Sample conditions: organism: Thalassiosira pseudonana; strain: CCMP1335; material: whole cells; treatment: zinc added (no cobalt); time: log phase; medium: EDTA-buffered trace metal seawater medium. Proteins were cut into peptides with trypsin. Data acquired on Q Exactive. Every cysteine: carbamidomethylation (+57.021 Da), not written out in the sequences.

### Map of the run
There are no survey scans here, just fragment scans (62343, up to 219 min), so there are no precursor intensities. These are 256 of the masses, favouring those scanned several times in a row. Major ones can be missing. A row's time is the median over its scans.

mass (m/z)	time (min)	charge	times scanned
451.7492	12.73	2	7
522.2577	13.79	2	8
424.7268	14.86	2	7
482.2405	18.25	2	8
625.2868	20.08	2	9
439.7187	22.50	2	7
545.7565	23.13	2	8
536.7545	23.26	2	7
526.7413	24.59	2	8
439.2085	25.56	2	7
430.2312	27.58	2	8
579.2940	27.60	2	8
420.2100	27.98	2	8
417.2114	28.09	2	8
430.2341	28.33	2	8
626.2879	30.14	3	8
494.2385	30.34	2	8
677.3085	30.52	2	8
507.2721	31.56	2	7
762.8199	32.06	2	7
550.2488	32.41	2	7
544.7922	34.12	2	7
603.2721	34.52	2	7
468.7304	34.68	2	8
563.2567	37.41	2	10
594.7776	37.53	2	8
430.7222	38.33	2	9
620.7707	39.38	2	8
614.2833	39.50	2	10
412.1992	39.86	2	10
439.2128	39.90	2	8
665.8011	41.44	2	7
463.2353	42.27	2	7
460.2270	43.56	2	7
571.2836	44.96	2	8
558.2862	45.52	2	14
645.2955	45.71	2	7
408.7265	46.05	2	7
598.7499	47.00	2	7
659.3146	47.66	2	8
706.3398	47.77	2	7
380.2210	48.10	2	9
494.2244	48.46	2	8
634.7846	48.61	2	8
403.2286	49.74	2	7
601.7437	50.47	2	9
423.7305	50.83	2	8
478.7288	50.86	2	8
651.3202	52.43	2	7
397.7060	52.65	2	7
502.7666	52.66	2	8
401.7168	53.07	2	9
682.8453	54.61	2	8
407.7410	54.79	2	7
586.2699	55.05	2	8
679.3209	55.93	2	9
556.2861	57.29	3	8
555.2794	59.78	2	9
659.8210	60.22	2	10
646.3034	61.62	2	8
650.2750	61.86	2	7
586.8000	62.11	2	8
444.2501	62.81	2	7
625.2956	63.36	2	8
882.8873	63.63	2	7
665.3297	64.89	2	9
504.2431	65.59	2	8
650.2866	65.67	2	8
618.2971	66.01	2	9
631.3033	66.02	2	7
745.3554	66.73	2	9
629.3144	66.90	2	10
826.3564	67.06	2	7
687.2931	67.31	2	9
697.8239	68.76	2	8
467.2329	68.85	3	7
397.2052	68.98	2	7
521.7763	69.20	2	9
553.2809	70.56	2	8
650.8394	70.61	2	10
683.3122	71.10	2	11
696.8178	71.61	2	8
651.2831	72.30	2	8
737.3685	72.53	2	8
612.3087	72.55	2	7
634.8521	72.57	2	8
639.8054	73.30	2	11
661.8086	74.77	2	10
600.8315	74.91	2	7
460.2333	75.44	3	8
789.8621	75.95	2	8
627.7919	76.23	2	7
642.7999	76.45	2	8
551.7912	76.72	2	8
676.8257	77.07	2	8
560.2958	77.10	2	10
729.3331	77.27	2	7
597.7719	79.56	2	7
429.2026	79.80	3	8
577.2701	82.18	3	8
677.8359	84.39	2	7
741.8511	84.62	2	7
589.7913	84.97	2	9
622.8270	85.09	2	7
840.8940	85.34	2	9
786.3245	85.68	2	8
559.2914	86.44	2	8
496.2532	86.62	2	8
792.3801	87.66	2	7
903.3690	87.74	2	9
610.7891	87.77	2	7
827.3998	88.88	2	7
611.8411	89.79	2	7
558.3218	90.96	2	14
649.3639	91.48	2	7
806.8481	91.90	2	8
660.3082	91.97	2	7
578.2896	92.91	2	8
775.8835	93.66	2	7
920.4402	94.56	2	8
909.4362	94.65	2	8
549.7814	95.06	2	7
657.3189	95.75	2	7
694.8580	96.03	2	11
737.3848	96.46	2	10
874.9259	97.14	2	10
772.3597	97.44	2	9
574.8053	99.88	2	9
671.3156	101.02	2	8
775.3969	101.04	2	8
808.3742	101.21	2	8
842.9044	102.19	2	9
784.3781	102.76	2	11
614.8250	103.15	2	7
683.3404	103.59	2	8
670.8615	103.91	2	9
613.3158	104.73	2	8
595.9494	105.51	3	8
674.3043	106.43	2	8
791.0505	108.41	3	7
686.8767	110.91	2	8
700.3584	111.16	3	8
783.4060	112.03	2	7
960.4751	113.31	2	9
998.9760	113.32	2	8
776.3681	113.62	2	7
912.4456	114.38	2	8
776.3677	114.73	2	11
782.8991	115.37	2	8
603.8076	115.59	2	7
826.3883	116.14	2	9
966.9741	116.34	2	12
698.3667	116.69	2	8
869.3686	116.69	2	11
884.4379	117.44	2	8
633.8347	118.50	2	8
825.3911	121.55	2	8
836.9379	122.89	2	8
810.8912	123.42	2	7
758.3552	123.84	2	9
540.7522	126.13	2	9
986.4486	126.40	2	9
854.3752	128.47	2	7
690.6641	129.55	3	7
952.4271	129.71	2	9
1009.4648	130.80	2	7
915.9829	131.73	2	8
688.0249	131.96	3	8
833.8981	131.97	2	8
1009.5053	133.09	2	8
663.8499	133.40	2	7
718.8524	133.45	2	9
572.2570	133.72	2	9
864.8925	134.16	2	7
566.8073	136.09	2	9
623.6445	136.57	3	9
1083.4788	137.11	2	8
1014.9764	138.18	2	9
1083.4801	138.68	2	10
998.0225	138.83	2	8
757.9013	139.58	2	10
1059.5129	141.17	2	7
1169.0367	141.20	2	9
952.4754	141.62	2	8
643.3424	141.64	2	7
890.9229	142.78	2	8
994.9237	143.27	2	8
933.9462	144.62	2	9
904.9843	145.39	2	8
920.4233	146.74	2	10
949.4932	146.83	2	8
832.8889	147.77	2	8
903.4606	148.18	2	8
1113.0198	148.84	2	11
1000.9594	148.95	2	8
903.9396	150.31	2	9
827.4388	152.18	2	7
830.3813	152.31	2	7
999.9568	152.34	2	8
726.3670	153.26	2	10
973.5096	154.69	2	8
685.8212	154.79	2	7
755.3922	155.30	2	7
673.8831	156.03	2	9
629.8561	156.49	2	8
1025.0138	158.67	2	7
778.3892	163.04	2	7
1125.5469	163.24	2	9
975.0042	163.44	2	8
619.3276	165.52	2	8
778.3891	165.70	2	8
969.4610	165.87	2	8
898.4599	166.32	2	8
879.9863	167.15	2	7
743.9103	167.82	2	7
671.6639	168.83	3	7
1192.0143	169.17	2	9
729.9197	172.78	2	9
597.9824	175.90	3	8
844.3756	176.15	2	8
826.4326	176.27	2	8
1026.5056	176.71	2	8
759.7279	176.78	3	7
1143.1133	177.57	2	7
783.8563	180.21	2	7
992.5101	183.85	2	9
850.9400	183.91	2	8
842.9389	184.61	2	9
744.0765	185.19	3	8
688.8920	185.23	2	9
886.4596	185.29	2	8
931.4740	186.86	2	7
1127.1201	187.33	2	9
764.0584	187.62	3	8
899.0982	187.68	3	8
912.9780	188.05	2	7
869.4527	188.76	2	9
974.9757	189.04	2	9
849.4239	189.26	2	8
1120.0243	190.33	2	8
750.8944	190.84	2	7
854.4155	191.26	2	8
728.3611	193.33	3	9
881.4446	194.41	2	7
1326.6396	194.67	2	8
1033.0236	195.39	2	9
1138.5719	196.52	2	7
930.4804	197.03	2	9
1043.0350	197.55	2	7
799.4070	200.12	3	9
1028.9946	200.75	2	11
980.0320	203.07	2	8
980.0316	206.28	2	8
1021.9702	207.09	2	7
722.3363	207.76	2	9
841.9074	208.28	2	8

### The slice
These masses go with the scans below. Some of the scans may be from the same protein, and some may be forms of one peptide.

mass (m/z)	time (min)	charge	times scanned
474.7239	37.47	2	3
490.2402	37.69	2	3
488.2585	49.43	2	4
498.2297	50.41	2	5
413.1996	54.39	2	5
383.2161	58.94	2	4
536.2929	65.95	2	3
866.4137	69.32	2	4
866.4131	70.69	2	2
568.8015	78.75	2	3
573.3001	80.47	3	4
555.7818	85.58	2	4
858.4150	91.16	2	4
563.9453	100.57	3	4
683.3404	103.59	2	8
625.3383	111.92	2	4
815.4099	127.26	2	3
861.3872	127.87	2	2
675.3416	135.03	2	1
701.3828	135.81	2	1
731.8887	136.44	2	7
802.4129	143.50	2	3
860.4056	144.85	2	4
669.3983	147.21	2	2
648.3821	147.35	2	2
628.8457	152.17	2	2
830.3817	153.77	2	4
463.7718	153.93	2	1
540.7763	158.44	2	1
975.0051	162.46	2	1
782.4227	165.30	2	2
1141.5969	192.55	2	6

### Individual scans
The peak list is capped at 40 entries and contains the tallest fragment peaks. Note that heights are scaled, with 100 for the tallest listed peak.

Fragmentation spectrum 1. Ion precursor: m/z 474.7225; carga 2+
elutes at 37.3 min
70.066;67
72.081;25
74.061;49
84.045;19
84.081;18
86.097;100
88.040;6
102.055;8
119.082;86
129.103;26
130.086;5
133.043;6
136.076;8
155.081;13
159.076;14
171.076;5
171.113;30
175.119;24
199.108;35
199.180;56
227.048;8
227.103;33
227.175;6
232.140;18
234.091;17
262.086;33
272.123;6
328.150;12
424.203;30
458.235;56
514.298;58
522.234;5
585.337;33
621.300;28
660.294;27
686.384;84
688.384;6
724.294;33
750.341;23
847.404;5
Assignment: TPEYPEGR (near certain)
Fragment ions:
70.066;67 = immonium P
72.081;25 = unknown
74.061;49 = a(1)
84.045;19 = immonium E-H2O
84.081;18 = unknown
86.097;100 = unknown
88.040;6 = unknown
102.055;8 = immonium E
119.082;86 = unknown
129.103;26 = unknown
130.086;5 = unknown
133.043;6 = unknown
136.076;8 = immonium Y
155.081;13 = unknown
159.076;14 = unknown
171.076;5 = unknown
171.113;30 = a(2)
175.119;24 = y(1)
199.108;35 = b(2)
199.180;56 = unknown
227.048;8 = unknown
227.103;33 = unknown
227.175;6 = unknown
232.140;18 = y(2)
234.091;17 = unknown
262.086;33 = unknown
272.123;6 = unknown
328.150;12 = b(3)
424.203;30 = y(7)^2+
458.235;56 = y(4)
514.298;58 = unknown
522.234;5 = unknown
585.337;33 = unknown
621.300;28 = y(5)
660.294;27 = unknown
686.384;84 = unknown
688.384;6 = unknown
724.294;33 = unknown
750.341;23 = y(6)
847.404;5 = unknown

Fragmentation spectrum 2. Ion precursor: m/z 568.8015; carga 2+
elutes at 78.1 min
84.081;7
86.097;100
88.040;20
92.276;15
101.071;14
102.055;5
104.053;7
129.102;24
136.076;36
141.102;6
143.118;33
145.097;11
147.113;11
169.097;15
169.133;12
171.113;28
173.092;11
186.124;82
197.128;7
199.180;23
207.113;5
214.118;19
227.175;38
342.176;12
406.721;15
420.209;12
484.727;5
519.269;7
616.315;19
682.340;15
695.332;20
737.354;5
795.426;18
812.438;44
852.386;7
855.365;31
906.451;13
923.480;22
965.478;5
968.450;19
Assignment: NVQIYVGSEK (near certain)
Fragment ions:
84.081;7 = immonium K-NH3
86.097;100 = immonium L/I
88.040;20 = unknown
92.276;15 = unknown
101.071;14 = immonium Q
102.055;5 = immonium E
104.053;7 = unknown
129.102;24 = y(1)-H2O
136.076;36 = immonium Y
141.102;6 = unknown
143.118;33 = unknown
145.097;11 = unknown
147.113;11 = y(1)
169.097;15 = unknown
169.133;12 = unknown
171.113;28 = unknown
173.092;11 = unknown
186.124;82 = a(2)
197.128;7 = unknown
199.180;23 = unknown
207.113;5 = unknown
214.118;19 = b(2)
227.175;38 = unknown
342.176;12 = b(3)
406.721;15 = unknown
420.209;12 = y(4)
484.727;5 = unknown
519.269;7 = y(5)
616.315;19 = unknown
682.340;15 = y(6)
695.332;20 = unknown
737.354;5 = unknown
795.426;18 = y(7)
812.438;44 = unknown
852.386;7 = unknown
855.365;31 = unknown
906.451;13 = y(8)-NH3
923.480;22 = y(8)
965.478;5 = unknown
968.450;19 = unknown

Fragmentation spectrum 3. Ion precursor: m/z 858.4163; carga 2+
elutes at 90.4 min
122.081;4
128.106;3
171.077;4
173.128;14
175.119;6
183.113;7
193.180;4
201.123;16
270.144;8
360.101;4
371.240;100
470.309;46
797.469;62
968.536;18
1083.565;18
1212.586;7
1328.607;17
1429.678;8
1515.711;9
Assignment: VTSTDEDGNPMVVPVR (near certain)
Fragment ions:
122.081;4 = unknown
128.106;3 = unknown
171.077;4 = unknown
173.128;14 = a(2)
175.119;6 = y(1)
183.113;7 = b(2)-H2O
193.180;4 = unknown
201.123;16 = b(2)
270.144;8 = b(3)-H2O
360.101;4 = int(DED)
371.240;100 = y(3)
470.309;46 = y(4)
797.469;62 = y(7)
968.536;18 = y(9)
1083.565;18 = y(10)
1212.586;7 = unknown
1328.607;17 = unknown
1429.678;8 = unknown
1515.711;9 = y(14)

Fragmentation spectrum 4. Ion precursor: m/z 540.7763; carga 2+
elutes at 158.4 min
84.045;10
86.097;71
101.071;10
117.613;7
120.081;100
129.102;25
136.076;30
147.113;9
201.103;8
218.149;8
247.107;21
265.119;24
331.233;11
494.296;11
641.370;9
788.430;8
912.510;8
Assignment: EYFFYLAK (very likely)
Fragment ions:
84.045;10 = immonium E-H2O
86.097;71 = immonium L/I
101.071;10 = unknown
117.613;7 = unknown
120.081;100 = immonium F
129.102;25 = y(1)-H2O
136.076;30 = immonium Y
147.113;9 = y(1)
201.103;8 = unknown
218.149;8 = y(2)
247.107;21 = unknown
265.119;24 = a(2)
331.233;11 = y(3)
494.296;11 = y(4)
641.370;9 = y(5)
788.430;8 = y(6)
912.510;8 = unknown

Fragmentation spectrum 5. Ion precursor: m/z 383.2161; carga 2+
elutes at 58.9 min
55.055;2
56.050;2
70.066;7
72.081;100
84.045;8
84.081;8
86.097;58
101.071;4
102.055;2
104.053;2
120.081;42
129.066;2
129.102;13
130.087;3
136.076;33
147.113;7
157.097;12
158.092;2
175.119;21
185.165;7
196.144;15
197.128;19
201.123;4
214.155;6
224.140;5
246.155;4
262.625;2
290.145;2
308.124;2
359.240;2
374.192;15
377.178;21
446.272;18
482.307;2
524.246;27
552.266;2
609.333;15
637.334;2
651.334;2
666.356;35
Assignment: VGYSLAR (near certain)
Fragment ions:
55.055;2 = unknown
56.050;2 = unknown
70.066;7 = unknown
72.081;100 = immonium V
84.045;8 = unknown
84.081;8 = unknown
86.097;58 = immonium L/I
101.071;4 = unknown
102.055;2 = unknown
104.053;2 = unknown
120.081;42 = unknown
129.066;2 = unknown
129.102;13 = a(2)
130.087;3 = unknown
136.076;33 = immonium Y
147.113;7 = unknown
157.097;12 = b(2)
158.092;2 = y(1)-NH3
175.119;21 = y(1)
185.165;7 = unknown
196.144;15 = unknown
197.128;19 = unknown
201.123;4 = int(SL)
214.155;6 = unknown
224.140;5 = unknown
246.155;4 = y(2)
262.625;2 = unknown
290.145;2 = unknown
308.124;2 = int(GYS)
359.240;2 = y(3)
374.192;15 = unknown
377.178;21 = unknown
446.272;18 = y(4)
482.307;2 = unknown
524.246;27 = unknown
552.266;2 = unknown
609.333;15 = y(5)
637.334;2 = unknown
651.334;2 = unknown
666.356;35 = y(6)

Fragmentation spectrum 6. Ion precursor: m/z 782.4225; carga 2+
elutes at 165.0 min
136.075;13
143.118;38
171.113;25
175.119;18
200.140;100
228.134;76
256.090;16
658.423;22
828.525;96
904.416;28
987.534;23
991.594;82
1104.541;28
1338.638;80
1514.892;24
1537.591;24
Assignment: GIGTDEYGLTVAVLR (very likely)
Fragment ions:
136.075;13 = immonium Y
143.118;38 = a(2)
171.113;25 = b(2)
175.119;18 = y(1)
200.140;100 = a(3)
228.134;76 = b(3)
256.090;16 = unknown
658.423;22 = y(6)
828.525;96 = y(8)
904.416;28 = unknown
987.534;23 = unknown
991.594;82 = y(9)
1104.541;28 = unknown
1338.638;80 = unknown
1514.892;24 = unknown
1537.591;24 = unknown

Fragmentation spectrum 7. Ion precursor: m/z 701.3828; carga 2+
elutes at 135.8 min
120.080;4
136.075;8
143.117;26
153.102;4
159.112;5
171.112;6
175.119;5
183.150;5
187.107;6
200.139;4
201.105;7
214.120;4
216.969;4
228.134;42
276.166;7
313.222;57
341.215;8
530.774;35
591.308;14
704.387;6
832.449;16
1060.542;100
Assignment: LGGIPMGAISVETR selected as M+1 (near certain)
Fragment ions:
120.080;4 = unknown
136.075;8 = unknown
143.117;26 = a(2)
153.102;4 = b(2)-H2O
159.112;5 = int(SV-CO)
171.112;6 = b(2)
175.119;5 = y(1)
183.150;5 = unknown
187.107;6 = int(SV)
200.139;4 = a(3)
201.105;7 = unknown
214.120;4 = unknown
216.969;4 = unknown
228.134;42 = b(3)
276.166;7 = y(2)
313.222;57 = a(4)
341.215;8 = b(4)
530.774;35 = y(10)^2+
591.308;14 = y(5)
704.387;6 = y(6)
832.449;16 = y(8)
1060.542;100 = y(10)

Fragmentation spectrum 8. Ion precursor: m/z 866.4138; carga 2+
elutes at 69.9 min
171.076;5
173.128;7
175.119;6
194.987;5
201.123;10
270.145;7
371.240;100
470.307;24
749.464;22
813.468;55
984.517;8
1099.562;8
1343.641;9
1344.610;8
Compared with scan 3, this peptide measures about 16.00 Da heavier. Shared peaks include scan 3's b(2), y(1), y(3) and y(4). Shifted by that mass: that scan's y(7) to 813.468, y(9) to 984.517, y(10) to 1099.562.
Assignment: VTSTDEDGNPM[Oxidation]VVPVR (near certain)
Fragment ions:
171.076;5 = unknown
173.128;7 = a(2)
175.119;6 = y(1)
194.987;5 = unknown
201.123;10 = b(2)
270.145;7 = b(3)-H2O
371.240;100 = y(3)
470.307;24 = y(4)
749.464;22 = y(7)-CH4SO
813.468;55 = y(7)
984.517;8 = y(9)
1099.562;8 = y(10)
1343.641;9 = y(12)
1344.610;8 = unknown

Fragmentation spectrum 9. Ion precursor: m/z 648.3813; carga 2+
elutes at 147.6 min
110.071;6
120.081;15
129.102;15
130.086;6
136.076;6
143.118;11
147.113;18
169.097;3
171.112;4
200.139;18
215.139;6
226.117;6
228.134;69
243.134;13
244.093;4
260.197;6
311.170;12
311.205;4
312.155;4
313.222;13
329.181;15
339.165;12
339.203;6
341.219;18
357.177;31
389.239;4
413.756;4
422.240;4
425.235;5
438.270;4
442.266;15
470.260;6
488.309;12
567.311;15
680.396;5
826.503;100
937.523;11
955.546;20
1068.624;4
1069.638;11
Assignment: GGILEPAGIVEIK (near certain)
Fragment ions:
110.071;6 = unknown
120.081;15 = unknown
129.102;15 = y(1)-H2O
130.086;6 = y(1)-NH3
136.076;6 = unknown
143.118;11 = int(GI-CO)
147.113;18 = y(1)
169.097;3 = int(PA)
171.112;4 = int(GI)
200.139;18 = a(3)
215.139;6 = int(LE-CO)
226.117;6 = int(PAG)
228.134;69 = b(3)
243.134;13 = int(LE)
244.093;4 = unknown
260.197;6 = y(2)
311.170;12 = unknown
311.205;4 = unknown
312.155;4 = unknown
313.222;13 = a(4)
329.181;15 = unknown
339.165;12 = unknown
339.203;6 = int(PAGI)
341.219;18 = b(4)
357.177;31 = unknown
389.239;4 = y(3)
413.756;4 = y(8)^2+
422.240;4 = unknown
425.235;5 = unknown
438.270;4 = int(PAGIV)
442.266;15 = a(5)
470.260;6 = b(5)
488.309;12 = y(4)
567.311;15 = b(6)
680.396;5 = unknown
826.503;100 = y(8)
937.523;11 = unknown
955.546;20 = y(9)
1068.624;4 = y(10)
1069.638;11 = unknown

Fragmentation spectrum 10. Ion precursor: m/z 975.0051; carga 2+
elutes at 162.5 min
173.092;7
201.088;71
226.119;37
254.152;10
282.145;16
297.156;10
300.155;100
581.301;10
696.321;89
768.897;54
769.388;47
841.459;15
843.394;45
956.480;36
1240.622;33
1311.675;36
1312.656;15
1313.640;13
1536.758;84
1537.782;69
Assignment: EAVLPQAGQVLFPDSSYK (very likely)
Fragment ions:
173.092;7 = a(2)
201.088;71 = b(2)
226.119;37 = int(PQ)
254.152;10 = unknown
282.145;16 = b(3)-H2O
297.156;10 = int(PQA)
300.155;100 = b(3)
581.301;10 = unknown
696.321;89 = y(6)
768.897;54 = y(14)^2+
769.388;47 = unknown
841.459;15 = unknown
843.394;45 = y(7)
956.480;36 = y(8)
1240.622;33 = y(11)
1311.675;36 = y(12)
1312.656;15 = unknown
1313.640;13 = unknown
1536.758;84 = y(14)
1537.782;69 = unknown

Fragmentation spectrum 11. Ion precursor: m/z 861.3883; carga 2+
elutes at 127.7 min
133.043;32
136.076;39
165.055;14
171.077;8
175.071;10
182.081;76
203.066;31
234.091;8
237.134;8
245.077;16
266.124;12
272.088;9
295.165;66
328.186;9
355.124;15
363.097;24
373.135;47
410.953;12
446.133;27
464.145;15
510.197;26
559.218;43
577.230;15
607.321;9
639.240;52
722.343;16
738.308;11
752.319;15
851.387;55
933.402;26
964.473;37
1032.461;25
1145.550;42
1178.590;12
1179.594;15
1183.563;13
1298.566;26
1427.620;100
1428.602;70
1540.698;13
Assignment: SDCTILVHQEDELY (near certain)
Fragment ions:
133.043;32 = immonium C(cam)
136.076;39 = immonium Y
165.055;14 = unknown
171.077;8 = unknown
175.071;10 = a(2)
182.081;76 = y(1)
203.066;31 = b(2)
234.091;8 = unknown
237.134;8 = int(VH)
245.077;16 = int(ED)
266.124;12 = int(HQ)
272.088;9 = unknown
295.165;66 = y(2)
328.186;9 = unknown
355.124;15 = int(QED-H2O)
363.097;24 = b(3)
373.135;47 = int(QED)
410.953;12 = unknown
446.133;27 = b(4)-H2O
464.145;15 = b(4)
510.197;26 = int(HQED)
559.218;43 = b(5)-H2O
577.230;15 = b(5)
607.321;9 = unknown
639.240;52 = unknown
722.343;16 = unknown
738.308;11 = unknown
752.319;15 = unknown
851.387;55 = unknown
933.402;26 = y(7)
964.473;37 = unknown
1032.461;25 = y(8)
1145.550;42 = y(9)
1178.590;12 = unknown
1179.594;15 = unknown
1183.563;13 = unknown
1298.566;26 = b(11)
1427.620;100 = b(12)
1428.602;70 = unknown
1540.698;13 = b(13)

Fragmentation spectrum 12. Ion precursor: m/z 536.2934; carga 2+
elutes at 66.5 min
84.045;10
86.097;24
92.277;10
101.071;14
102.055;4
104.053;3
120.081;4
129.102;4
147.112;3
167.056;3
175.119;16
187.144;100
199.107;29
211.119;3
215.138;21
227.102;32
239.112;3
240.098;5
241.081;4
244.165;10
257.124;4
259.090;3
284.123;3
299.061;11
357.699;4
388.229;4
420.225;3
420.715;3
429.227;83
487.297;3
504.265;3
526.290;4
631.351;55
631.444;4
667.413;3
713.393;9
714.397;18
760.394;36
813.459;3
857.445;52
Assignment: TLPEGSVNVR (near certain)
Fragment ions:
84.045;10 = immonium E-H2O
86.097;24 = immonium L/I
92.277;10 = unknown
101.071;14 = unknown
102.055;4 = immonium E
104.053;3 = unknown
120.081;4 = unknown
129.102;4 = unknown
147.112;3 = unknown
167.056;3 = unknown
175.119;16 = y(1)
187.144;100 = a(2)
199.107;29 = int(PE-CO)
211.119;3 = unknown
215.138;21 = b(2)
227.102;32 = int(PE)
239.112;3 = unknown
240.098;5 = unknown
241.081;4 = unknown
244.165;10 = unknown
257.124;4 = unknown
259.090;3 = unknown
284.123;3 = int(PEG)
299.061;11 = unknown
357.699;4 = unknown
388.229;4 = y(3)
420.225;3 = y(8)-H2O^2+
420.715;3 = y(8)-NH3^2+
429.227;83 = y(8)^2+
487.297;3 = y(4)
504.265;3 = unknown
526.290;4 = unknown
631.351;55 = y(6)
631.444;4 = unknown
667.413;3 = unknown
713.393;9 = unknown
714.397;18 = unknown
760.394;36 = y(7)
813.459;3 = unknown
857.445;52 = y(8)

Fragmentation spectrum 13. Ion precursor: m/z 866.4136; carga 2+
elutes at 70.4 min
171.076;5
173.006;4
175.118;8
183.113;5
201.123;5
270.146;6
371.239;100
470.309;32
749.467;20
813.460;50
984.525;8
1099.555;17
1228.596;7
Same precursor as scan 8. The peaks in common include scan 8's b(2), y(1), y(3), y(4), y(7), y(9) and y(10).
Assignment: VTSTDEDGNPM[Oxidation]VVPVR (near certain)
Fragment ions:
171.076;5 = unknown
173.006;4 = unknown
175.118;8 = y(1)
183.113;5 = b(2)-H2O
201.123;5 = b(2)
270.146;6 = b(3)-H2O
371.239;100 = y(3)
470.309;32 = y(4)
749.467;20 = y(7)-CH4SO
813.460;50 = y(7)
984.525;8 = y(9)
1099.555;17 = y(10)
1228.596;7 = y(11)

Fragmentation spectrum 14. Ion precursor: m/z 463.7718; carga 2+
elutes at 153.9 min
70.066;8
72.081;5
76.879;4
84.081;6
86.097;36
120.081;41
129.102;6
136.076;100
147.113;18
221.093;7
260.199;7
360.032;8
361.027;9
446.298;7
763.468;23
Assignment: YGFLSVIK (near certain)
Fragment ions:
70.066;8 = unknown
72.081;5 = immonium V
76.879;4 = unknown
84.081;6 = immonium K-NH3
86.097;36 = immonium L/I
120.081;41 = immonium F
129.102;6 = y(1)-H2O
136.076;100 = immonium Y
147.113;18 = y(1)
221.093;7 = b(2)
260.199;7 = y(2)
360.032;8 = unknown
361.027;9 = unknown
446.298;7 = y(4)
763.468;23 = y(7)

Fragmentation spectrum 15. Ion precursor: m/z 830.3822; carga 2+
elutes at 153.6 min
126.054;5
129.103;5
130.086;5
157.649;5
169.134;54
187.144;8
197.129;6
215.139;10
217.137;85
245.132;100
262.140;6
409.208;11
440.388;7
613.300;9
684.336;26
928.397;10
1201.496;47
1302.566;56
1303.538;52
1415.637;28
Assignment: LMLTGTDDEAGFFDK (near certain)
Fragment ions:
126.054;5 = unknown
129.103;5 = y(1)-H2O
130.086;5 = y(1)-NH3
157.649;5 = unknown
169.134;54 = unknown
187.144;8 = int(LT-CO)
197.129;6 = int(LT-H2O)
215.139;10 = int(LT)
217.137;85 = a(2)
245.132;100 = b(2)
262.140;6 = y(2)
409.208;11 = y(3)
440.388;7 = unknown
613.300;9 = y(5)
684.336;26 = y(6)
928.397;10 = y(8)
1201.496;47 = y(11)
1302.566;56 = unknown
1303.538;52 = unknown
1415.637;28 = y(13)

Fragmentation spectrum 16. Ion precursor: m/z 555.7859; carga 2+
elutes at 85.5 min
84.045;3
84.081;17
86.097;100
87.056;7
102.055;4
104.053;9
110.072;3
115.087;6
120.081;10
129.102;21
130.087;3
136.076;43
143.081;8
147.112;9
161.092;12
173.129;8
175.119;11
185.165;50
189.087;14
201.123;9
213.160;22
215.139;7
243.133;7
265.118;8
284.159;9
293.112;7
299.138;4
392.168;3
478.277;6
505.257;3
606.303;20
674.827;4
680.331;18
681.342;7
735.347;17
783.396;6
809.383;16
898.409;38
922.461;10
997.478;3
Assignment: LVYETLCGR (near certain)
Fragment ions:
84.045;3 = immonium E-H2O
84.081;17 = unknown
86.097;100 = immonium L/I
87.056;7 = unknown
102.055;4 = immonium E
104.053;9 = unknown
110.072;3 = unknown
115.087;6 = unknown
120.081;10 = unknown
129.102;21 = unknown
130.087;3 = unknown
136.076;43 = immonium Y
143.081;8 = unknown
147.112;9 = unknown
161.092;12 = unknown
173.129;8 = unknown
175.119;11 = y(1)
185.165;50 = a(2)
189.087;14 = unknown
201.123;9 = unknown
213.160;22 = b(2)
215.139;7 = int(TL)
243.133;7 = unknown
265.118;8 = int(YE-CO)
284.159;9 = unknown
293.112;7 = int(YE)
299.138;4 = unknown
392.168;3 = y(3)
478.277;6 = unknown
505.257;3 = b(4)
606.303;20 = b(5)
674.827;4 = unknown
680.331;18 = unknown
681.342;7 = unknown
735.347;17 = y(6)
783.396;6 = unknown
809.383;16 = unknown
898.409;38 = y(7)
922.461;10 = unknown
997.478;3 = y(8)
Likely co-fragmented peptide: TSLESDGVFR/2 at m/z 555.77, with 189.087: b(2) | 478.277: y(4) | 680.331: y(6) | 809.383: y(7) | 922.461: y(8)

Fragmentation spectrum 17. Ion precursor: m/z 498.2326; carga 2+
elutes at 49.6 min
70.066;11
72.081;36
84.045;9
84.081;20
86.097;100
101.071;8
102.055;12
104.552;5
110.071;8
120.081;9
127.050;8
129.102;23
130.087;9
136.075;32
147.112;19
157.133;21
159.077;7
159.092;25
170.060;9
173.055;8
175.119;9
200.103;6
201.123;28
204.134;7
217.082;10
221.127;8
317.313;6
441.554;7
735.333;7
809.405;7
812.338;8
Assignment: not identified

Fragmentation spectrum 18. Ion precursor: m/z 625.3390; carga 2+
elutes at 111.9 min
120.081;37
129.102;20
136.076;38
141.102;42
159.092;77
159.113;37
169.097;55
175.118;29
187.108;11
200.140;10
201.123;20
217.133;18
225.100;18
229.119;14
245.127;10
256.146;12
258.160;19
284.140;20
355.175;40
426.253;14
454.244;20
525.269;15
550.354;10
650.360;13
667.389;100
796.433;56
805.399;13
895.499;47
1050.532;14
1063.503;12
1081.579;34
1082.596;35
Assignment: unassigned

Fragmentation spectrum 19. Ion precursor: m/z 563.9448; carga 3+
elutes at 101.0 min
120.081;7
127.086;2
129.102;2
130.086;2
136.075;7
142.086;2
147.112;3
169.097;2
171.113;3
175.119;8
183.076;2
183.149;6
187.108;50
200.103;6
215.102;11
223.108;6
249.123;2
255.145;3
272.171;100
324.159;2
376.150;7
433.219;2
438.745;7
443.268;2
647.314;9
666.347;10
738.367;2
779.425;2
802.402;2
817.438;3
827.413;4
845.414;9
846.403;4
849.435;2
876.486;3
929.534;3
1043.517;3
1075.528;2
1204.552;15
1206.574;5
Assignment: DVEFRPTPTPYDPR (very likely)
Fragment ions:
120.081;7 = immonium F
127.086;2 = unknown
129.102;2 = unknown
130.086;2 = unknown
136.075;7 = immonium Y
142.086;2 = unknown
147.112;3 = unknown
169.097;2 = unknown
171.113;3 = unknown
175.119;8 = y(1)
183.076;2 = unknown
183.149;6 = unknown
187.108;50 = a(2)
200.103;6 = unknown
215.102;11 = b(2)
223.108;6 = unknown
249.123;2 = unknown
255.145;3 = y(2)-NH3
272.171;100 = y(2)
324.159;2 = b(5)^2+
376.150;7 = int(PYD)
433.219;2 = int(EFR)
438.745;7 = unknown
443.268;2 = unknown
647.314;9 = b(5)
666.347;10 = unknown
738.367;2 = y(12)^2+
779.425;2 = unknown
802.402;2 = unknown
817.438;3 = unknown
827.413;4 = unknown
845.414;9 = b(7)
846.403;4 = unknown
849.435;2 = unknown
876.486;3 = unknown
929.534;3 = unknown
1043.517;3 = b(9)
1075.528;2 = unknown
1204.552;15 = unknown
1206.574;5 = unknown

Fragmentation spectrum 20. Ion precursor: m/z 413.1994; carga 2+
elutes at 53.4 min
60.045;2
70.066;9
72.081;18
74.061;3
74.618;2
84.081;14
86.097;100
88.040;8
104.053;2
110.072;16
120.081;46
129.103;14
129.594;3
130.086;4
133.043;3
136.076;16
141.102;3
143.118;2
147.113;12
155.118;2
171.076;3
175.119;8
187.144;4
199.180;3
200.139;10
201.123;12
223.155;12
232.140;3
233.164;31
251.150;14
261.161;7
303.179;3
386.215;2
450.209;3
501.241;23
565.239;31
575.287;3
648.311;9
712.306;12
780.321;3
Assignment: LFDM[Oxidation]AGR (near certain)
Fragment ions:
60.045;2 = unknown
70.066;9 = unknown
72.081;18 = unknown
74.061;3 = unknown
74.618;2 = unknown
84.081;14 = unknown
86.097;100 = immonium L/I
88.040;8 = immonium D
104.053;2 = immonium M
110.072;16 = unknown
120.081;46 = immonium F
129.103;14 = unknown
129.594;3 = unknown
130.086;4 = unknown
133.043;3 = unknown
136.076;16 = unknown
141.102;3 = unknown
143.118;2 = unknown
147.113;12 = unknown
155.118;2 = unknown
171.076;3 = unknown
175.119;8 = y(1)
187.144;4 = unknown
199.180;3 = unknown
200.139;10 = unknown
201.123;12 = unknown
223.155;12 = unknown
232.140;3 = y(2)
233.164;31 = a(2)
251.150;14 = unknown
261.161;7 = b(2)
303.179;3 = y(3)
386.215;2 = y(4)-CH4SO
450.209;3 = y(4)
501.241;23 = y(5)-CH4SO
565.239;31 = y(5)
575.287;3 = unknown
648.311;9 = y(6)-CH4SO
712.306;12 = y(6)
780.321;3 = unknown

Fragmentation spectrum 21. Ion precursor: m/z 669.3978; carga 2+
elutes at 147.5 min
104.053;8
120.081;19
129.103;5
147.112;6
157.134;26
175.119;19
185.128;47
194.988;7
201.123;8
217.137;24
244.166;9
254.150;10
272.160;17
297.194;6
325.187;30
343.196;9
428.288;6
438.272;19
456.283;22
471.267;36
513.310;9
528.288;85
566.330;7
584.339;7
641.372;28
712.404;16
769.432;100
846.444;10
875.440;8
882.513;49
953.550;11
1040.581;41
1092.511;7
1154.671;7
Assignment: ALISALGALGPAQR (near certain)
Fragment ions:
104.053;8 = unknown
120.081;19 = unknown
129.103;5 = unknown
147.112;6 = unknown
157.134;26 = a(2)
175.119;19 = y(1)
185.128;47 = b(2)
194.988;7 = unknown
201.123;8 = int(IS)
217.137;24 = unknown
244.166;9 = unknown
254.150;10 = int(ISA-H2O)
272.160;17 = int(ISA)
297.194;6 = unknown
325.187;30 = unknown
343.196;9 = unknown
428.288;6 = a(5)
438.272;19 = b(5)-H2O
456.283;22 = b(5)
471.267;36 = y(4)
513.310;9 = unknown
528.288;85 = y(5)
566.330;7 = unknown
584.339;7 = unknown
641.372;28 = y(6)
712.404;16 = y(7)
769.432;100 = y(8)
846.444;10 = unknown
875.440;8 = unknown
882.513;49 = y(9)
953.550;11 = y(10)
1040.581;41 = y(11)
1092.511;7 = unknown
1154.671;7 = unknown

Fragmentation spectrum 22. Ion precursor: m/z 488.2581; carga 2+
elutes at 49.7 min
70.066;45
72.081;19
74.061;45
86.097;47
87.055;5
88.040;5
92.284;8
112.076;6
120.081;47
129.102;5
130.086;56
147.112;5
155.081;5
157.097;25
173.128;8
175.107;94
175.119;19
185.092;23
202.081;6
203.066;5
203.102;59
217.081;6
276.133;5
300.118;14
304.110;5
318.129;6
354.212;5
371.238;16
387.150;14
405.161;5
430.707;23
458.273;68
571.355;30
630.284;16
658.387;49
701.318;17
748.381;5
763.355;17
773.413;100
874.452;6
Assignment: TTDSISPVR (near certain)
Fragment ions:
70.066;45 = immonium P
72.081;19 = immonium V
74.061;45 = a(1)
86.097;47 = immonium L/I
87.055;5 = unknown
88.040;5 = immonium D
92.284;8 = unknown
112.076;6 = unknown
120.081;47 = unknown
129.102;5 = unknown
130.086;56 = unknown
147.112;5 = unknown
155.081;5 = unknown
157.097;25 = unknown
173.128;8 = unknown
175.107;94 = a(2)
175.119;19 = y(1)
185.092;23 = b(2)-H2O
202.081;6 = unknown
203.066;5 = int(DS)
203.102;59 = b(2)
217.081;6 = int(TD)
276.133;5 = unknown
300.118;14 = b(3)-H2O
304.110;5 = unknown
318.129;6 = b(3)
354.212;5 = y(3)-NH3
371.238;16 = y(3)
387.150;14 = b(4)-H2O
405.161;5 = b(4)
430.707;23 = unknown
458.273;68 = y(4)
571.355;30 = y(5)
630.284;16 = unknown
658.387;49 = y(6)
701.318;17 = unknown
748.381;5 = unknown
763.355;17 = unknown
773.413;100 = y(7)
874.452;6 = unknown

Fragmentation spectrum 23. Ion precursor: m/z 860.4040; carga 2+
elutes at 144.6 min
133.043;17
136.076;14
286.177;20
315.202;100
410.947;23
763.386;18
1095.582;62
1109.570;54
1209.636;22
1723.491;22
Assignment: LSCSYAFQFSDVPAK (toss-up)
Fragment ions:
133.043;17 = immonium C(cam)
136.076;14 = immonium Y
286.177;20 = unknown
315.202;100 = y(3)
410.947;23 = unknown
763.386;18 = y(7)
1095.582;62 = unknown
1109.570;54 = y(10)
1209.636;22 = unknown
1723.491;22 = unknown

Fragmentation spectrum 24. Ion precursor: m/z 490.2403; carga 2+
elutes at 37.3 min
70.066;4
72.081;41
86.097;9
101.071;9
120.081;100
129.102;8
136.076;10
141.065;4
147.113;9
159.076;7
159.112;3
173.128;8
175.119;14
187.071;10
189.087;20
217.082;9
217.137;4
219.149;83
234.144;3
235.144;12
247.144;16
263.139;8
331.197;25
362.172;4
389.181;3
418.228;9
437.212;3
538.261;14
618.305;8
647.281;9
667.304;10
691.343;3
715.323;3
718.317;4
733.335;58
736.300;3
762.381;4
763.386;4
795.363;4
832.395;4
Assignment: FVDEASPSK (near certain)
Fragment ions:
70.066;4 = immonium P
72.081;41 = immonium V
86.097;9 = unknown
101.071;9 = unknown
120.081;100 = immonium F
129.102;8 = y(1)-H2O
136.076;10 = unknown
141.065;4 = int(AS-H2O)
147.113;9 = y(1)
159.076;7 = int(AS)
159.112;3 = unknown
173.128;8 = unknown
175.119;14 = unknown
187.071;10 = unknown
189.087;20 = unknown
217.082;9 = unknown
217.137;4 = unknown
219.149;83 = a(2)
234.144;3 = y(2)
235.144;12 = unknown
247.144;16 = b(2)
263.139;8 = unknown
331.197;25 = y(3)
362.172;4 = b(3)
389.181;3 = unknown
418.228;9 = y(4)
437.212;3 = unknown
538.261;14 = unknown
618.305;8 = y(6)
647.281;9 = unknown
667.304;10 = unknown
691.343;3 = unknown
715.323;3 = y(7)-H2O
718.317;4 = unknown
733.335;58 = y(7)
736.300;3 = unknown
762.381;4 = unknown
763.386;4 = unknown
795.363;4 = unknown
832.395;4 = y(8)

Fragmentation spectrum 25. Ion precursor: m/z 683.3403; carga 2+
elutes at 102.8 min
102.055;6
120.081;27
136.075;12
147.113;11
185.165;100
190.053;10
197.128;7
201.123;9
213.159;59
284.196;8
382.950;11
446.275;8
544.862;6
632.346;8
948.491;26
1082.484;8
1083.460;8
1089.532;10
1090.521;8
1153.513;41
Assignment: LVASSM[Oxidation]EGEWLK (very likely)
Fragment ions:
102.055;6 = immonium E
120.081;27 = unknown
136.075;12 = unknown
147.113;11 = y(1)
185.165;100 = a(2)
190.053;10 = unknown
197.128;7 = unknown
201.123;9 = unknown
213.159;59 = b(2)
284.196;8 = b(3)
382.950;11 = unknown
446.275;8 = y(3)
544.862;6 = unknown
632.346;8 = unknown
948.491;26 = unknown
1082.484;8 = y(9)
1083.460;8 = unknown
1089.532;10 = unknown
1090.521;8 = unknown
1153.513;41 = y(10)

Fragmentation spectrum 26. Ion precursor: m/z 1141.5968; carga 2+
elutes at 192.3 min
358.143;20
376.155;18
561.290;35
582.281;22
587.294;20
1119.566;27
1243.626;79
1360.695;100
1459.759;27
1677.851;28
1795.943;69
Assignment: DGPVNVLQVGALSGDISVGDLEK (toss-up)
Fragment ions:
358.143;20 = unknown
376.155;18 = unknown
561.290;35 = y(5)
582.281;22 = b(6)
587.294;20 = unknown
1119.566;27 = y(11)
1243.626;79 = unknown
1360.695;100 = y(14)
1459.759;27 = y(15)
1677.851;28 = unknown
1795.943;69 = unknown

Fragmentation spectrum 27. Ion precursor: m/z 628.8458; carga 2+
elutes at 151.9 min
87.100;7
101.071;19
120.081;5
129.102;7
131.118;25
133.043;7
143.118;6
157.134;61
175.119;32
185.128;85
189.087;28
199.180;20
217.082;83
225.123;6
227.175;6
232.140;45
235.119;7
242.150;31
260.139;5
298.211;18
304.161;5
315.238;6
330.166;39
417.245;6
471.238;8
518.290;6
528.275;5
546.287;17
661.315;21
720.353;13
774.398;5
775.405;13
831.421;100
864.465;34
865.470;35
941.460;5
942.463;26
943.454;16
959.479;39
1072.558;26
Assignment: ALLQGLDELER (toss-up) / ALIQGLDELER (toss-up)
Fragment ions, assuming the first:
87.100;7 = unknown
101.071;19 = immonium Q
120.081;5 = unknown
129.102;7 = unknown
131.118;25 = unknown
133.043;7 = unknown
143.118;6 = unknown
157.134;61 = a(2)
175.119;32 = y(1)
185.128;85 = b(2)
189.087;28 = unknown
199.180;20 = int(LL-CO)
217.082;83 = unknown
225.123;6 = unknown
227.175;6 = int(LL)
232.140;45 = unknown
235.119;7 = unknown
242.150;31 = int(LQ)
260.139;5 = unknown
298.211;18 = b(3)
304.161;5 = y(2)
315.238;6 = unknown
330.166;39 = unknown
417.245;6 = y(3)
471.238;8 = y(8)-H2O^2+
518.290;6 = unknown
528.275;5 = y(4)-H2O
546.287;17 = y(4)
661.315;21 = y(5)
720.353;13 = unknown
774.398;5 = y(6)
775.405;13 = unknown
831.421;100 = y(7)
864.465;34 = unknown
865.470;35 = unknown
941.460;5 = y(8)-H2O
942.463;26 = unknown
943.454;16 = unknown
959.479;39 = y(8)
1072.558;26 = y(9)

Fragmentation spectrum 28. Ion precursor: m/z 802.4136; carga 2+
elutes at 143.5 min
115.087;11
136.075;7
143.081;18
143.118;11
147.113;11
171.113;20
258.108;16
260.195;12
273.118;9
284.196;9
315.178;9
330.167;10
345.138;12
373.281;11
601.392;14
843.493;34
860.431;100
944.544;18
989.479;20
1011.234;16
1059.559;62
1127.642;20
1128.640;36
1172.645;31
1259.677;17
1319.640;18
Assignment: AADSSLDTNGALDILK (near certain)
Fragment ions:
115.087;11 = a(2)
136.075;7 = unknown
143.081;18 = b(2)
143.118;11 = unknown
147.113;11 = y(1)
171.113;20 = unknown
258.108;16 = b(3)
260.195;12 = y(2)
273.118;9 = int(TNG)
284.196;9 = unknown
315.178;9 = unknown
330.167;10 = int(LDT)
345.138;12 = b(4)
373.281;11 = y(3)
601.392;14 = y(5)
843.493;34 = y(8)
860.431;100 = unknown
944.544;18 = y(9)
989.479;20 = unknown
1011.234;16 = unknown
1059.559;62 = y(10)
1127.642;20 = unknown
1128.640;36 = unknown
1172.645;31 = y(11)
1259.677;17 = y(12)
1319.640;18 = unknown

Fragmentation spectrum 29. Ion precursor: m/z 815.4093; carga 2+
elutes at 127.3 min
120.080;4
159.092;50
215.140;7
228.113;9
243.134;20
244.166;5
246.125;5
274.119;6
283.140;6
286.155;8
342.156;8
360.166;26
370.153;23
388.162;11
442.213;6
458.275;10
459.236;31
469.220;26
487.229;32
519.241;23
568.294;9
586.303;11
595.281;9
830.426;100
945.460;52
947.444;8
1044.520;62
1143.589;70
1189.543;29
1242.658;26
Assignment: GGSWVVVDPTINEEK (very likely)
Fragment ions:
120.080;4 = unknown
159.092;50 = immonium W
215.140;7 = int(TI)
228.113;9 = unknown
243.134;20 = unknown
244.166;5 = unknown
246.125;5 = int(SW-CO)
274.119;6 = int(SW)
283.140;6 = unknown
286.155;8 = int(WV)
342.156;8 = unknown
360.166;26 = a(4)
370.153;23 = b(4)-H2O
388.162;11 = b(4)
442.213;6 = unknown
458.275;10 = unknown
459.236;31 = a(5)
469.220;26 = b(5)-H2O
487.229;32 = b(5)
519.241;23 = y(4)
568.294;9 = unknown
586.303;11 = b(6)
595.281;9 = unknown
830.426;100 = y(7)
945.460;52 = y(8)
947.444;8 = unknown
1044.520;62 = y(9)
1143.589;70 = y(10)
1189.543;29 = unknown
1242.658;26 = y(11)

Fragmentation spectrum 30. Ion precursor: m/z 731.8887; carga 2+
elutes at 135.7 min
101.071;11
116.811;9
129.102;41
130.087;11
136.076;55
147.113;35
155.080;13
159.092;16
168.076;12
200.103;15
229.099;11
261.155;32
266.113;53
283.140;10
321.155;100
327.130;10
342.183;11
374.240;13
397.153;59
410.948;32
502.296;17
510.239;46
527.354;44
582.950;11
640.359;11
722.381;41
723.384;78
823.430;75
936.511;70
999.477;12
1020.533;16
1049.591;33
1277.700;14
Assignment: QGPMLLTGYGALNK (near certain)
Fragment ions:
101.071;11 = a(1)
116.811;9 = unknown
129.102;41 = y(1)-H2O
130.087;11 = y(1)-NH3
136.076;55 = immonium Y
147.113;35 = y(1)
155.080;13 = int(GP)
159.092;16 = unknown
168.076;12 = b(2)-H2O
200.103;15 = unknown
229.099;11 = int(PM)
261.155;32 = y(2)
266.113;53 = b(3)-NH3
283.140;10 = b(3)
321.155;100 = unknown
327.130;10 = unknown
342.183;11 = int(PML)
374.240;13 = y(3)
397.153;59 = b(4)-NH3
410.948;32 = unknown
502.296;17 = y(5)
510.239;46 = b(5)-NH3
527.354;44 = unknown
582.950;11 = unknown
640.359;11 = unknown
722.381;41 = y(7)
723.384;78 = precursor-NH3^2+
823.430;75 = y(8)
936.511;70 = y(9)
999.477;12 = unknown
1020.533;16 = unknown
1049.591;33 = y(10)
1277.700;14 = y(12)

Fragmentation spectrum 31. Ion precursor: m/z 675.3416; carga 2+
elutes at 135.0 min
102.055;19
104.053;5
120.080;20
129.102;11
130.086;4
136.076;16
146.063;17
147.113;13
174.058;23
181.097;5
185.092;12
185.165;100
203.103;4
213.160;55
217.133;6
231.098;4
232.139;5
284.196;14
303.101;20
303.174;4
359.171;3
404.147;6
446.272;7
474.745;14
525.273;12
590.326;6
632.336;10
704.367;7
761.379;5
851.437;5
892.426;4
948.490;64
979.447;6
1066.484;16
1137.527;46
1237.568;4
Compared with scan 25, the neutral mass is about 16.00 Da lighter. The peaks in common include that scan's b(2), b(3), y(1) and y(3). Moved by the same mass: scan 25's y(9) to 1066.484, y(10) to 1137.527.
Assignment: LVASSMEGEWLK (near certain)
Fragment ions:
102.055;19 = immonium E
104.053;5 = immonium M
120.080;20 = unknown
129.102;11 = y(1)-H2O
130.086;4 = y(1)-NH3
136.076;16 = unknown
146.063;17 = unknown
147.113;13 = y(1)
174.058;23 = unknown
181.097;5 = unknown
185.092;12 = unknown
185.165;100 = a(2)
203.103;4 = unknown
213.160;55 = b(2)
217.133;6 = unknown
231.098;4 = unknown
232.139;5 = unknown
284.196;14 = b(3)
303.101;20 = unknown
303.174;4 = unknown
359.171;3 = unknown
404.147;6 = unknown
446.272;7 = y(3)
474.745;14 = unknown
525.273;12 = unknown
590.326;6 = unknown
632.336;10 = y(5)
704.367;7 = unknown
761.379;5 = y(6)
851.437;5 = unknown
892.426;4 = y(7)
948.490;64 = unknown
979.447;6 = y(8)
1066.484;16 = y(9)
1137.527;46 = y(10)
1237.568;4 = unknown

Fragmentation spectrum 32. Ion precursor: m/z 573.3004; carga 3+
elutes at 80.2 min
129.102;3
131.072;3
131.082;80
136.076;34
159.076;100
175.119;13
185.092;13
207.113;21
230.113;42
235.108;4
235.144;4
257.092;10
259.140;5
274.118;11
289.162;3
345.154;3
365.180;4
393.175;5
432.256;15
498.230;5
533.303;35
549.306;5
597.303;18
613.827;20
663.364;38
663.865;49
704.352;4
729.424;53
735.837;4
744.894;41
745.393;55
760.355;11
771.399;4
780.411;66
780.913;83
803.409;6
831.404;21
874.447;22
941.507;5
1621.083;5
Assignment: SAAYVERPDPVTGVTR (near certain)
Fragment ions:
129.102;3 = unknown
131.072;3 = unknown
131.082;80 = a(2)
136.076;34 = immonium Y
159.076;100 = b(2)
175.119;13 = y(1)
185.092;13 = unknown
207.113;21 = int(AY-CO)
230.113;42 = b(3)
235.108;4 = int(AY)
235.144;4 = unknown
257.092;10 = unknown
259.140;5 = y(2)-NH3
274.118;11 = unknown
289.162;3 = unknown
345.154;3 = unknown
365.180;4 = a(4)
393.175;5 = b(4)
432.256;15 = y(4)
498.230;5 = int(ERPD)
533.303;35 = y(5)
549.306;5 = y(10)^2+
597.303;18 = unknown
613.827;20 = y(11)^2+
663.364;38 = y(12)^2+
663.865;49 = y(12)^2+ iso1
704.352;4 = unknown
729.424;53 = y(7)
735.837;4 = unknown
744.894;41 = y(13)^2+
745.393;55 = y(13)^2+ iso1
760.355;11 = b(7)-NH3
771.399;4 = y(14)-H2O^2+
780.411;66 = y(14)^2+
780.913;83 = y(14)^2+ iso1
803.409;6 = unknown
831.404;21 = unknown
874.447;22 = b(8)
941.507;5 = y(9)
1621.083;5 = unknown

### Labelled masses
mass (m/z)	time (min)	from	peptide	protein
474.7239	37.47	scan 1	TPEYPEGR	ACC
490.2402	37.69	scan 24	FVDEASPSK	ACC
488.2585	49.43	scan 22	TTDSISPVR	ACC
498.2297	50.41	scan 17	no label	-
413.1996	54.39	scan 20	LFDM[Oxidation]AGR	Ca2+-dependent membrane-binding protein annexin (B8BV10)
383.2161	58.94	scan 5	VGYSLAR	Ca2+-dependent membrane-binding protein annexin (B8BV10)
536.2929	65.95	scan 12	TLPEGSVNVR	ACC
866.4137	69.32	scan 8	VTSTDEDGNPM[Oxidation]VVPVR	ACC
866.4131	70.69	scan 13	VTSTDEDGNPM[Oxidation]VVPVR	ACC
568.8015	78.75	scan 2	NVQIYVGSEK	ACC
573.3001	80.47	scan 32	SAAYVERPDPVTGVTR	ACC
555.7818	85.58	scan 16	LVYETLCGR	Ca2+-dependent membrane-binding protein annexin (B8BV10)
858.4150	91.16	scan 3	VTSTDEDGNPMVVPVR	ACC
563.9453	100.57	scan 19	DVEFRPTPTPYDPR	ACC
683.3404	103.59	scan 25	LVASSM[Oxidation]EGEWLK	ACC
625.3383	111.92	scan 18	no label	-
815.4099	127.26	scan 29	GGSWVVVDPTINEEK	ACC
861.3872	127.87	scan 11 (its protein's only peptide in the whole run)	SDCTILVHQEDELY	petF (rests on one peptide)
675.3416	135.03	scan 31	LVASSMEGEWLK	ACC
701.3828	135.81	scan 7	LGGIPMGAISVETR selected as M+1	ACC
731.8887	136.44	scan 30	QGPMLLTGYGALNK	ACC
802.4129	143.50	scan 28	AADSSLDTNGALDILK	ACC
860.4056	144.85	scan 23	LSCSYAFQFSDVPAK (uncertain)	ACC, if the peptide is right
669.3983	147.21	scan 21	ALISALGALGPAQR	Ca2+-dependent membrane-binding protein annexin (B8BV10)
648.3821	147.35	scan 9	GGILEPAGIVEIK	ACC
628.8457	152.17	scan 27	ALLQGLDELER (I or L uncertain)	ACC
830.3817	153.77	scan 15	LMLTGTDDEAGFFDK	ACC
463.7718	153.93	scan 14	YGFLSVIK	ACC
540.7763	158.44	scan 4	EYFFYLAK	ACC
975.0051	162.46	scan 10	EAVLPQAGQVLFPDSSYK	ACC
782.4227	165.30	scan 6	GIGTDEYGLTVAVLR	Ca2+-dependent membrane-binding protein annexin (B8BV10)
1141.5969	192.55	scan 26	DGPVNVLQVGALSGDISVGDLEK (uncertain)	ACC, if the peptide is right

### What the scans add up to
- Scans 1, 2, 3, 4, 7, 8, 9, 10, 12, 13, 14, 15, 19, 22, 24, 25, 27, 28, 29, 30, 31 and 32: 19 peptides of Acetyl-coa carboxylase (ACC, B5YMF5, Thalassiosira pseudonana). These scans cover residues 1071-1078, 1203-1212, 1242-1252, 1316-1359, 1469-1476, 1539-1547, 1561-1570, 1639-1652, 1701-1709, 1718-1746, 1767-1780, 1797-1814, 1879-1893, 1904-1916, 2003-2010 and 2024-2039 of its 2088 residues. Scans 23 and 26 may belong here too.
- Scans 5, 6, 16, 20 and 21: 5 peptides of Ca2+-dependent membrane-binding protein annexin (THAPSDRAFT_268316, B8BV10, Thalassiosira pseudonana). These scans cover residues 41-54, 113-121, 184-190, 219-225 and 263-277 of its 323 residues.